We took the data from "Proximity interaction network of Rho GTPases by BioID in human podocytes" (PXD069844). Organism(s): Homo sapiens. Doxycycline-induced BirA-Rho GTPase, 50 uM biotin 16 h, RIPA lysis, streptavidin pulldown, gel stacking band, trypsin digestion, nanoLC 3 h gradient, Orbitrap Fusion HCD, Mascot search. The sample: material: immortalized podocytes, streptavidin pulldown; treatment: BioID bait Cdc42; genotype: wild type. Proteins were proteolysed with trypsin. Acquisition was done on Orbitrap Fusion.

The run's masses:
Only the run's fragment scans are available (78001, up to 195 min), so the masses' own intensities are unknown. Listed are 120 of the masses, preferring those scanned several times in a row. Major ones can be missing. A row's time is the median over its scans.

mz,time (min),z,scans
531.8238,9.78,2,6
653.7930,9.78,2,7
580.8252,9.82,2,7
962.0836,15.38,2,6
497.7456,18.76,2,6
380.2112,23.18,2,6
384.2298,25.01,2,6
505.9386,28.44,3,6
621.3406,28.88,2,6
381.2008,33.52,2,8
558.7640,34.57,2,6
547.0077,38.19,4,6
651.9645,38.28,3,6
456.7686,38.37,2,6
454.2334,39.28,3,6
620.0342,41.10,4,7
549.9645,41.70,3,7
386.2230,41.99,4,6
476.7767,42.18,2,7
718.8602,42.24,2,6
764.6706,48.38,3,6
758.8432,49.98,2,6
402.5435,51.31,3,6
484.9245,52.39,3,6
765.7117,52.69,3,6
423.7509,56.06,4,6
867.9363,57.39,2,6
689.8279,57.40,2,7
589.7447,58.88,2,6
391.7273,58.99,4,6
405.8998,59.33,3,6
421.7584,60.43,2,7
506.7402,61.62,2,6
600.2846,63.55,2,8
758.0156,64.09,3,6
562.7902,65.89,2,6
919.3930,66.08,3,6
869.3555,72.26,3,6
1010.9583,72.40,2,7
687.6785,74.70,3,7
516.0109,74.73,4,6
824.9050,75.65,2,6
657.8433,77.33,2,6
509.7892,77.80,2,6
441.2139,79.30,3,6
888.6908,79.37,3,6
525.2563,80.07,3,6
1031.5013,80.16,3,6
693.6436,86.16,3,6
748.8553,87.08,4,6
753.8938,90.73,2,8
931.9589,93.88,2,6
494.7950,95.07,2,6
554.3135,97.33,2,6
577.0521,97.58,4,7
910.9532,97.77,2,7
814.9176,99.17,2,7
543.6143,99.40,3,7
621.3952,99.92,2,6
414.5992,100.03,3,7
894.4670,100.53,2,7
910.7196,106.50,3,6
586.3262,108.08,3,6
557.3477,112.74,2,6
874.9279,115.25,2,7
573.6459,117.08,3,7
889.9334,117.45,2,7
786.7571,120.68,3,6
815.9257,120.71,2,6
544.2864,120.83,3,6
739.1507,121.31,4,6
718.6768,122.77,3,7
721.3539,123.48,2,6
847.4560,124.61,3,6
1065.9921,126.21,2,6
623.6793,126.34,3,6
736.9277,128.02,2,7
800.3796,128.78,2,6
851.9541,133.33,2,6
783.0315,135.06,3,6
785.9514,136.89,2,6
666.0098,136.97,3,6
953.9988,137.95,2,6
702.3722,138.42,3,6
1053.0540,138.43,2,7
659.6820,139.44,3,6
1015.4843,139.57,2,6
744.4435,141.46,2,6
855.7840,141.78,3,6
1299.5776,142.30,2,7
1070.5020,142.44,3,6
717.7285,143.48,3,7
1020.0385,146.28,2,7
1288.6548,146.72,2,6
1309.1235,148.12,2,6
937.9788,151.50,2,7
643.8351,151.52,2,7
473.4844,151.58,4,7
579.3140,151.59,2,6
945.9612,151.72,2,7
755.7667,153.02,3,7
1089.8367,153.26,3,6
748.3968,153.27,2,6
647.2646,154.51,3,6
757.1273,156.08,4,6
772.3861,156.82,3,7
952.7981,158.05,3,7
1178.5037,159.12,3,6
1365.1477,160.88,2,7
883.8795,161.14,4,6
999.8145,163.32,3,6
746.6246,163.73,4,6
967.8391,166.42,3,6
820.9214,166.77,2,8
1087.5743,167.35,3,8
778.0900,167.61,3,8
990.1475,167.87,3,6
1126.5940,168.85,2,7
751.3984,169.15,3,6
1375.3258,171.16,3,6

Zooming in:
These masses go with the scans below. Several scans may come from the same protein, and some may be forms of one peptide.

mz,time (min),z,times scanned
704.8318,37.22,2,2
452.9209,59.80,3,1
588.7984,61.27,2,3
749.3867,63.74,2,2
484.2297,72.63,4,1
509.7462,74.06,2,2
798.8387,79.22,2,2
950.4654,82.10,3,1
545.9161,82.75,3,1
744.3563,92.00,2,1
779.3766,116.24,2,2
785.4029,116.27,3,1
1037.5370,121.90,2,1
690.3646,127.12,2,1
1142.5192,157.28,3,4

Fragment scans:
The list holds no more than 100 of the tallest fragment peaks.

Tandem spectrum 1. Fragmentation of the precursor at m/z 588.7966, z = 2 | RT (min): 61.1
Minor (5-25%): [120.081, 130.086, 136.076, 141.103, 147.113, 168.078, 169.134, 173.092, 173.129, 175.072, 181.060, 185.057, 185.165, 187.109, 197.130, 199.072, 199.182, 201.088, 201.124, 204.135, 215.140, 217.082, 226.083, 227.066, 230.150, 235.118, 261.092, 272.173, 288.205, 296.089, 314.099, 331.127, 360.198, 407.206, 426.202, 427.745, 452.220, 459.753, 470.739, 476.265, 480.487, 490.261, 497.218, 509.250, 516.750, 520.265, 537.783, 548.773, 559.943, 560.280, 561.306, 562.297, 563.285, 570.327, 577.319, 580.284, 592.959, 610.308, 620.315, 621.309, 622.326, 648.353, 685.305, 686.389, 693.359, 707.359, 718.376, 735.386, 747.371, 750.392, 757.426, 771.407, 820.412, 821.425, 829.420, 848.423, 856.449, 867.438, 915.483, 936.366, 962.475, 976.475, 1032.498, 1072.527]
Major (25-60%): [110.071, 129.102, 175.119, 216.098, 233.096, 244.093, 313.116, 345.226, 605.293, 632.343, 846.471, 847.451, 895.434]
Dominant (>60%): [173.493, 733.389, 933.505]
Explained peaks: 175.12 is y1 +R | 288.21 is y2 +L | 345.23 is y3 +G | 561.31 is y5 +TD | 632.34 is y6 +A | 733.39 is y7 +T | 846.47 is y8 +L | 933.51 is y9 +S | 244.09 is b2 +NE | 331.13 is b3 +S | 915.48 is y9-H2O | 226.08 is b2-H2O | 227.07 is b2-NH3 | 313.12 is b3-H2O | 314.10 is b3-NH3 | 426.20 is b4-H2O | 216.10 is a2 | 580.28 is parent-NH3++
First choice: NESLTATDGLR (prob. 99%)
Source protein: SH3 and PX domain-containing protein 2A (SH3PXD2A, Q5TCZ1)

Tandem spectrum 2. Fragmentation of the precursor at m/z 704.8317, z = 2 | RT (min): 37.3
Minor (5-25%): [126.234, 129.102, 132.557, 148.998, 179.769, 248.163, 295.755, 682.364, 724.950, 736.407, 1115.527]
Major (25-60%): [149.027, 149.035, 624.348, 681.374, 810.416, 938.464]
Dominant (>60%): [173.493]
Explained peaks: 624.35 is y6 | 681.37 is y7 +G | 810.42 is y8 +E | 938.46 is y10 +GA
First choice: GGGGGGQGAEGPPGTPR (prob. 90%)
Source protein: Rho guanine nucleotide exchange factor 40 (ARHGEF40, Q8TER5)

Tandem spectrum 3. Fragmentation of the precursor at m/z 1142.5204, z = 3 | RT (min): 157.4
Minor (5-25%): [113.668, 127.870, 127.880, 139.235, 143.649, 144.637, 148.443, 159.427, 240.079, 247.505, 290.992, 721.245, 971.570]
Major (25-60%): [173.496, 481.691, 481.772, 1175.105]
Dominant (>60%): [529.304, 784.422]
Explained peaks: 529.30 is y5 | 784.42 is y8 +PSA
First choice: IGFPETTEEELEEIASENSDC[Carboxymethyl]IFPSAPDVKA (prob. 60%); else something unlisted (prob. 40%)
Source protein: Serine-threonine kinase receptor-associated protein (STRAP, Q9Y3F4), if the peptide is right

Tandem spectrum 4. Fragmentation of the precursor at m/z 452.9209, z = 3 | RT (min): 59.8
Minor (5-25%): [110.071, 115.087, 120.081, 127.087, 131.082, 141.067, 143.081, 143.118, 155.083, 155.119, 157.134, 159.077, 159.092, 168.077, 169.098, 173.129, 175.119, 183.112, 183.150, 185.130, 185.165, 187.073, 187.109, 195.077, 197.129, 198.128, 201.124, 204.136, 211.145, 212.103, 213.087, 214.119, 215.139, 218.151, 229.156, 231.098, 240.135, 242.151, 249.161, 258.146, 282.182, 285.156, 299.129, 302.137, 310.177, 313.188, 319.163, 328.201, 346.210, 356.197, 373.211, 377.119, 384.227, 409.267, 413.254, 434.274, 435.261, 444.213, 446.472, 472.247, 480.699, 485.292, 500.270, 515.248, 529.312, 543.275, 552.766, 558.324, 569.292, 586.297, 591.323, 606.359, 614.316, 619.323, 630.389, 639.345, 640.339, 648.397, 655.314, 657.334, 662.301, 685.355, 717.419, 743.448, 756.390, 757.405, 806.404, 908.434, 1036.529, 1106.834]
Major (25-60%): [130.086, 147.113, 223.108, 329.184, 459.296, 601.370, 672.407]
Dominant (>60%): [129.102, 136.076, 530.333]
Explained peaks: -
First choice: unidentified

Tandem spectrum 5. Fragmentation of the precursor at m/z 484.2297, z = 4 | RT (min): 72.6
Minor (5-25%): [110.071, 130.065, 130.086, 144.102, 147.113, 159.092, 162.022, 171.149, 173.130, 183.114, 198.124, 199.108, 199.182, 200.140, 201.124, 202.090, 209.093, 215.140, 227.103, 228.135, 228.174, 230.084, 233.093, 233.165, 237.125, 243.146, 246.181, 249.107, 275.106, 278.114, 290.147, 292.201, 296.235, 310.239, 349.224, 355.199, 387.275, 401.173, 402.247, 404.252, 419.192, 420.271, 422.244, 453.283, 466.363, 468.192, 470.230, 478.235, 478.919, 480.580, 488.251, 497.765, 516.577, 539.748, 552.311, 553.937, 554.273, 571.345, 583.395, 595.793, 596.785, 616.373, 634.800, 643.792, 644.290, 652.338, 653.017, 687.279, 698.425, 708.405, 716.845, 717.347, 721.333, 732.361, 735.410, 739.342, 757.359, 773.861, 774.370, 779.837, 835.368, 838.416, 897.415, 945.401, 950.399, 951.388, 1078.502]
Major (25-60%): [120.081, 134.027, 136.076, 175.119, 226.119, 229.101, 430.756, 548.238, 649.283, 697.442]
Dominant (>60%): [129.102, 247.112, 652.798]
Explained peaks: 175.12 is y1 +R | 290.15 is y2 +D | 419.19 is y3 +E | 548.24 is y4 +E | 649.28 is y5 +T | 835.37 is y6 +W | 950.40 is y7 +D | 1078.50 is y8 +K | 539.75 is y8++ | 652.80 is y10++ +PE | 716.85 is y11++ +K | 478.24 is y11+++ | 773.86 is y12++ +N | 553.94 is y13+++ +L | 275.11 is b2 +C[Carboxymethyl]L | 401.17 is y3-H2O | 643.79 is y10-H2O++ | 644.29 is y10-NH3++ | 838.42 is b7-H2O | 634.80 is b10-NH3++ | 134.03 is a1 | 247.11 is a2 | 355.20 is internal KPE | 453.28 is internal LNKP | 470.23 is internal PEKD | 757.36 is internal PEKDWT | 159.09 is imm W | 717.35 is y11++ isotope | 774.37 is y12++ isotope
First choice: C[Carboxymethyl]LLNKPEKDWTEEDR (prob. 99%)
Source protein: MICAL-like protein 1 (MICALL1, Q8N3F8)

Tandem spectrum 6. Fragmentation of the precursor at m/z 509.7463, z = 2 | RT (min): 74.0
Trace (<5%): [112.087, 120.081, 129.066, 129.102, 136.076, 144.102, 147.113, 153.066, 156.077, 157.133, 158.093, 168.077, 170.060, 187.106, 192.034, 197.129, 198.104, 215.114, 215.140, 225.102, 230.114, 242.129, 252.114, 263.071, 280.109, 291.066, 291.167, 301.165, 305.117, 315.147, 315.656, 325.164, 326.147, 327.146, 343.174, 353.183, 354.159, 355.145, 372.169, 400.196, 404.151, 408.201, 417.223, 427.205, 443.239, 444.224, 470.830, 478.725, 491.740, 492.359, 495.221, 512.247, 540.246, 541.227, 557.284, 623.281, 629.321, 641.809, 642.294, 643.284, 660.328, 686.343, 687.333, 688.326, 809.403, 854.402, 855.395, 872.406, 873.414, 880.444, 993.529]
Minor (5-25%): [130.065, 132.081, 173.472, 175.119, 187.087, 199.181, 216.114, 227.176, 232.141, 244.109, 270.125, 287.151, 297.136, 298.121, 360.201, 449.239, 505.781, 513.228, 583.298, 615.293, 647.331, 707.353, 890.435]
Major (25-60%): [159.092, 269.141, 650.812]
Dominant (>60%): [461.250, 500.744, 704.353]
Explained peaks: 175.12 is y1 +R | 232.14 is y2 +G | 360.20 is y3 +Q | 461.25 is y4 +T | 647.33 is y5 +W | 704.35 is y6 +G | 890.44 is y7 +W | 315.15 is b2 +QW | 372.17 is b3 +G | 158.09 is y1-NH3 | 215.11 is y2-NH3 | 343.17 is y3-NH3 | 443.24 is y4-H2O | 444.22 is y4-NH3 | 629.32 is y5-H2O | 315.66 is y5-NH3++ | 686.34 is y6-H2O | 873.41 is y7-NH3 | 297.14 is b2-H2O | 298.12 is b2-NH3 | 354.16 is b3-H2O | 355.15 is b3-NH3 | 541.23 is b4-NH3 | 287.15 is a2 | 500.74 is parent-H2O++ | 216.11 is internal WG-CO | 230.11 is internal TQ | 244.11 is internal WG | 112.09 is imm R-NH3 | 159.09 is imm W
First choice: QWGWTQGR (prob. 99%)
Source protein: Large ribosomal subunit protein uL22 (RPL17, P18621)

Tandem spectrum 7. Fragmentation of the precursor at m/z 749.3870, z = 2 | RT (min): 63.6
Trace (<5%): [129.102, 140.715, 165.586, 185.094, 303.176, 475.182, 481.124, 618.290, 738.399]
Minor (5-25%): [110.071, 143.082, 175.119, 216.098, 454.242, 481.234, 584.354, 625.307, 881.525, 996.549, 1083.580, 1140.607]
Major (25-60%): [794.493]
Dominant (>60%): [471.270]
Explained peaks: 175.12 is y1 +R | 303.18 is y2 +Q | 471.27 is y4 +PA | 584.35 is y5 +L | 794.49 is y7 +PL | 881.53 is y8 +S | 996.55 is y9 +D | 1083.58 is y10 +S | 1140.61 is y11 +G | 143.08 is b2 +AA | 454.24 is y4-NH3 | 185.09 is internal SP | 216.10 is internal SQ
First choice: AASQGSDSPLLPAQR (prob. 99%)
Source protein: SH3 and PX domain-containing protein 2A (SH3PXD2A, Q5TCZ1)

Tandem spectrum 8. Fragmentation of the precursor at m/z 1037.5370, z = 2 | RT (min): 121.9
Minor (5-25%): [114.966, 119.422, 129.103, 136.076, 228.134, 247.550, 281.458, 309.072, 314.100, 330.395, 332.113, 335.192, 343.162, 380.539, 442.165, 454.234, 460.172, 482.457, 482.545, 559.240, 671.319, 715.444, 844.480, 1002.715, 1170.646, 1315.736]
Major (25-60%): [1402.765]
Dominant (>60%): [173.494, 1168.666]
Explained peaks: 715.44 is y6 | 844.48 is y7 +E | 1168.67 is y11 | 1315.74 is y12 +F | 1402.77 is y13 +S | 228.13 is b2 +VQ | 343.16 is b3 +D | 559.24 is b5 +SE | 129.10 is y1-H2O | 314.10 is internal DSE-H2O | 332.11 is internal DSE | 454.23 is internal PAGVE | 460.17 is internal QDSE
First choice: VQDSEISFPAGVEVQVLEK (prob. 90%)
Source protein: SH3 and PX domain-containing protein 2A (SH3PXD2A, Q5TCZ1)

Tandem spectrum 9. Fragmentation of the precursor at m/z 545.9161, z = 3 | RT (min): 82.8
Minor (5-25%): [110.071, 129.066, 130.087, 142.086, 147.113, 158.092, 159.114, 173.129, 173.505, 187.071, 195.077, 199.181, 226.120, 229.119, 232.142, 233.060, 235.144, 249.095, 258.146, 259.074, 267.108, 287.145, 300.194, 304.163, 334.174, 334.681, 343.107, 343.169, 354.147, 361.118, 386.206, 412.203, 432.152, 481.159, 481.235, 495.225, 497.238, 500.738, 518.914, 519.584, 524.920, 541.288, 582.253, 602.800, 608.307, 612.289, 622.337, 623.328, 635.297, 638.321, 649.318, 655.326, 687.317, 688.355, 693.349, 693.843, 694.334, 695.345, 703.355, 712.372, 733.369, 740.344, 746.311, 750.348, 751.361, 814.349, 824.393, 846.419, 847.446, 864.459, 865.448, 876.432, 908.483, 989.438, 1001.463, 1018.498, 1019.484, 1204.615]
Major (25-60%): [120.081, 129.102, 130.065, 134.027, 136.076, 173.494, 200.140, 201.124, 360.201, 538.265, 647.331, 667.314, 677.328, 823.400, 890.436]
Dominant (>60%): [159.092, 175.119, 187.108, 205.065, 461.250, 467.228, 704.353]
Relative to scan 6, the neutral mass is about 617.25 Da heavier. The peaks in common include scan 6's y1, y2, y3, y4, y5, y6 and y7. Shifted by that mass: scan 6's b3 to 989.44 (b8 here).
Explained peaks: 175.12 is y1 +R | 232.14 is y2 +G | 360.20 is y3 +Q | 461.25 is y4 +T | 647.33 is y5 +W | 704.35 is y6 +G | 890.44 is y7 +W | 1018.50 is y8 +Q | 1204.62 is y9 +K[Carboxymethyl] | 602.80 is y9++ | 638.32 is y10++ +A | 233.06 is b2 +C[Carboxymethyl]A | 361.12 is b3 +Q | 432.15 is b4 +A | 746.31 is b6 +K[Carboxymethyl]Q | 989.44 is b8 +WG | 158.09 is y1-NH3 | 343.17 is y3-NH3 | 687.32 is y6-NH3 | 1001.46 is y8-NH3 | 500.74 is y8-H2O++ | 693.35 is y11-H2O++ | 693.84 is y11-NH3++ | 343.11 is b3-H2O | 134.03 is a1 | 205.07 is a2 | 386.21 is internal QAK[Carboxymethyl] | 159.09 is imm W
First choice: C[Carboxymethyl]AQAK[Carboxymethyl]QWGWTQGR (prob. 75%); else something unlisted (prob. 25%)
Source protein: Large ribosomal subunit protein uL22 (RPL17, P18621), if the peptide is right

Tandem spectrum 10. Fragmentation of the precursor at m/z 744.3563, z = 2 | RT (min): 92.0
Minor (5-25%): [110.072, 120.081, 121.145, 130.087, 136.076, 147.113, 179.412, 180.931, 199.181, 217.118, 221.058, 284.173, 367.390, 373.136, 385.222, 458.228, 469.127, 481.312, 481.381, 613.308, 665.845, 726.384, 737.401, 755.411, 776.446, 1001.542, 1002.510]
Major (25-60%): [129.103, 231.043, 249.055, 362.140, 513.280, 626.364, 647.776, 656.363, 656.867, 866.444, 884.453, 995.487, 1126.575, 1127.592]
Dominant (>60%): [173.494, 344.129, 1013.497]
Explained peaks: 147.11 is y1 +K | 284.17 is y2 +H | 385.22 is y3 +T | 513.28 is y5 +GA | 626.36 is y6 +L | 755.41 is y7 +E | 884.45 is y8 +E | 1013.50 is y9 +E | 1126.58 is y10 +L | 249.06 is b2 +C[Carboxymethyl]S | 362.14 is b3 +L | 129.10 is y1-H2O | 130.09 is y1-NH3 | 737.40 is y7-H2O | 866.44 is y8-H2O | 995.49 is y9-H2O | 231.04 is b2-H2O | 344.13 is b3-H2O | 221.06 is a2 | 110.07 is imm H
First choice: C[Carboxymethyl]SLLEEELGATHK (prob. 99%)
Source protein: Liprin-alpha-1 (PPFIA1, Q13136)

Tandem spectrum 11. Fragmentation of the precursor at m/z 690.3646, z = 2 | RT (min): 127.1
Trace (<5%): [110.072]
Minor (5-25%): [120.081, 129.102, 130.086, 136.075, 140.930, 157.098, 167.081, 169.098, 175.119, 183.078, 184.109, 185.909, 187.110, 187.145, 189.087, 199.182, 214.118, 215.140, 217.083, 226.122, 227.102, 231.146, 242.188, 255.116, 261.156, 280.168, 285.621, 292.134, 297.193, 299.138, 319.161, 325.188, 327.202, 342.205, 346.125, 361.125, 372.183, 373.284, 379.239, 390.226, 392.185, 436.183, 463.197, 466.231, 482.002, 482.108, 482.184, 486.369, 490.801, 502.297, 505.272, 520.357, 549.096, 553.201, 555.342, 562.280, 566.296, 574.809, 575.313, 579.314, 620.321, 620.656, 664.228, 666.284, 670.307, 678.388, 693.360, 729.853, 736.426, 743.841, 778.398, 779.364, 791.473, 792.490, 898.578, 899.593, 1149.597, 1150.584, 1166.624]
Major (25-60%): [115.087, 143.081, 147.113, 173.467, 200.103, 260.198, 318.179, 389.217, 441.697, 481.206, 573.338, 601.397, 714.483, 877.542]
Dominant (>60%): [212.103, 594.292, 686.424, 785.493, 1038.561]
Explained peaks: 147.11 is y1 +K | 260.20 is y2 +I | 373.28 is y3 +I | 486.37 is y4 +L | 601.40 is y5 +D | 714.48 is y6 +I | 877.54 is y7 +Y | 1038.56 is y8 +C[Carboxymethyl] | 1166.62 is y9 +Q | 143.08 is b2 +AA | 214.12 is b3 +A | 129.10 is y1-H2O | 130.09 is y1-NH3 | 242.19 is y2-H2O | 1149.60 is y9-NH3 | 574.81 is y9-H2O++ | 115.09 is a2 | 342.21 is internal IDL | 392.19 is internal YID | 505.27 is internal YIDL | 553.20 is internal C[Carboxymethyl]YID | 136.08 is imm Y | 575.31 is y9-H2O++ isotope
First choice: AAAQC[Carboxymethyl]YIDLIIK (prob. 99%)
Source protein: Coatomer subunit beta (COPB1, P53618)

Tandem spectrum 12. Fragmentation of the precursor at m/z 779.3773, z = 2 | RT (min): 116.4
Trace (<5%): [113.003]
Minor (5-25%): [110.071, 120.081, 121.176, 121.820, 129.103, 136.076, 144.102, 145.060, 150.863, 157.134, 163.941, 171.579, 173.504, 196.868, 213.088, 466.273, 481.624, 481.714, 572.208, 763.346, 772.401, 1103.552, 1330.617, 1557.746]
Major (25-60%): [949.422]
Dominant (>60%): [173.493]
Explained peaks: 763.35 is y6 | 949.42 is y7 +W | 1330.62 is y11 | 1557.75 is parent
First choice: VQGPNLWAC[Carboxymethyl]LENR (prob. 90%)
Source protein: Ubiquitin carboxyl-terminal hydrolase 33 (USP33, Q8TEY7)

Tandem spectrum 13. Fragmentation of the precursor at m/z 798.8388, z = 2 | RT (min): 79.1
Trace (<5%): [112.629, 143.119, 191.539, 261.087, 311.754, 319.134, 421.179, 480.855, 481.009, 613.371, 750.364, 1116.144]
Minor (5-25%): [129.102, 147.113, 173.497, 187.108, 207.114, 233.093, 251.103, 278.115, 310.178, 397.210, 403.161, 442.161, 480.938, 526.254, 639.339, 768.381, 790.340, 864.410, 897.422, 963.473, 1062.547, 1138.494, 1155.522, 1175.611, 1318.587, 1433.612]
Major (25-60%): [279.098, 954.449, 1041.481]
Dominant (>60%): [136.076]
Explained peaks: 147.11 is y1 +K | 310.18 is y2 +Y | 397.21 is y3 +S | 526.25 is y4 +E | 639.34 is y5 +L | 768.38 is y6 +E | 897.42 is y7 +E | 954.45 is y8 +G | 1041.48 is y9 +S | 1155.52 is y10 +N | 1318.59 is y11 +Y | 1433.61 is y12 +D | 279.10 is b2 +YD | 442.16 is b3 +Y | 129.10 is y1-H2O | 750.36 is y6-H2O | 1138.49 is y10-NH3 | 261.09 is b2-H2O | 251.10 is a2 | 278.12 is internal YN | 136.08 is imm Y
First choice: YDYNSGEELESYK (prob. 99%)
Source protein: Serine-threonine kinase receptor-associated protein (STRAP, Q9Y3F4)

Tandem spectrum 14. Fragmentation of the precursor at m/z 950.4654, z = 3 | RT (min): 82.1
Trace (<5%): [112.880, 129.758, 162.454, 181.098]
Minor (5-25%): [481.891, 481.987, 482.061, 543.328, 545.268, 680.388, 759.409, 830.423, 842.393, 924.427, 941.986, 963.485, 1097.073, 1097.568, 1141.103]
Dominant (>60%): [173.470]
Explained peaks: 543.33 is y5 | 680.39 is y6 +H | 963.49 is y20++ | 1097.07 is y23++ +PAV | 1097.57 is y23++ isotope
First choice: AQGPESSPAVPSASSGTAGPGNYVHPLTGR (prob. 60%); else something unlisted (prob. 40%)
Source protein: SH3 and multiple ankyrin repeat domains protein 2 (SHANK2, Q9UPX8), if the peptide is right

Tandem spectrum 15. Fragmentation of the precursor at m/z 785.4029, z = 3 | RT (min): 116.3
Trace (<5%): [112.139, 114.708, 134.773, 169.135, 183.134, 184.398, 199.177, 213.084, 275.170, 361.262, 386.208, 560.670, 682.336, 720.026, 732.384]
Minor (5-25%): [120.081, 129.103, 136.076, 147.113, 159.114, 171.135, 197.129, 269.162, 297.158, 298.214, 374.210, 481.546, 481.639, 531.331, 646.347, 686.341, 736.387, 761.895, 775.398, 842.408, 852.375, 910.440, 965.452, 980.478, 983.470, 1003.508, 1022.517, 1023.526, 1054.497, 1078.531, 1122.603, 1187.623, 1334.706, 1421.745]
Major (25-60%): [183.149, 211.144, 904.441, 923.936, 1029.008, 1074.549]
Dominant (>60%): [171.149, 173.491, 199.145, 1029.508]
Explained peaks: 147.11 is y1 +K | 275.17 is y2 +Q | 531.33 is y4 +KQ | 646.35 is y5 +D | 775.40 is y6 +E | 904.44 is y7 +E | 1003.51 is y8 +V | 1074.55 is y9 +A | 1187.62 is y10 +L | 1334.71 is y11 +F | 1421.75 is y12 +S | 761.90 is y13++ +T | 842.41 is y14++ +C[Carboxymethyl] | 923.94 is y15++ +Y | 980.48 is y16++ +I | 1029.01 is y17++ +P | 686.34 is y17+++ | 1078.53 is y18++ +V | 199.15 is b2 +VV | 298.21 is b3 +V | 129.10 is y1-H2O | 386.21 is y3-NH3 | 171.15 is a2 | 169.14 is internal VP-CO | 183.15 is internal PI-CO | 197.13 is internal VP | 211.14 is internal PI | 374.21 is internal PIY | 120.08 is imm F | 136.08 is imm Y | 1029.51 is y17++ isotope
First choice: VVVPIYC[Carboxymethyl]TSFLAVEEDKQQK (prob. 99%)
Source protein: Calcium homeostasis endoplasmic reticulum protein (CHERP, Q8IWX8)

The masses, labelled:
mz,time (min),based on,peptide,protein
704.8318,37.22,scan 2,GGGGGGQGAEGPPGTPR,ARHGEF40
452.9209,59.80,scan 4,not assigned,-
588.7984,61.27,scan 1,NESLTATDGLR,SH3PXD2A
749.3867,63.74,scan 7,AASQGSDSPLLPAQR,SH3PXD2A
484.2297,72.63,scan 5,C[Carboxymethyl]LLNKPEKDWTEEDR,MICALL1
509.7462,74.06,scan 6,QWGWTQGR,RPL17
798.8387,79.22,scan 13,YDYNSGEELESYK,STRAP
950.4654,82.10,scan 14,AQGPESSPAVPSASSGTAGPGNYVHPLTGR (uncertain),"SHANK2, if the peptide is right"
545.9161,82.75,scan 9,C[Carboxymethyl]AQAK[Carboxymethyl]QWGWTQGR (uncertain),"RPL17, if the peptide is right"
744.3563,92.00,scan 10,C[Carboxymethyl]SLLEEELGATHK,PPFIA1
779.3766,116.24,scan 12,VQGPNLWAC[Carboxymethyl]LENR,USP33
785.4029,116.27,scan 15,VVVPIYC[Carboxymethyl]TSFLAVEEDKQQK,CHERP
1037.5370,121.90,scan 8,VQDSEISFPAGVEVQVLEK,SH3PXD2A
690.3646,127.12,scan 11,AAAQC[Carboxymethyl]YIDLIIK,COPB1
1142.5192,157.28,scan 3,IGFPETTEEELEEIASENSDC[Carboxymethyl]IFPSAPDVKA (uncertain),"STRAP, if the peptide is right"

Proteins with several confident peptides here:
- Scans 1, 7 and 8: 3 peptides of SH3 and PX domain-containing protein 2A (SH3PXD2A, Q5TCZ1). These scans cover residues 854-872, 1000-1010 and 1036-1050 of its 1133 residues.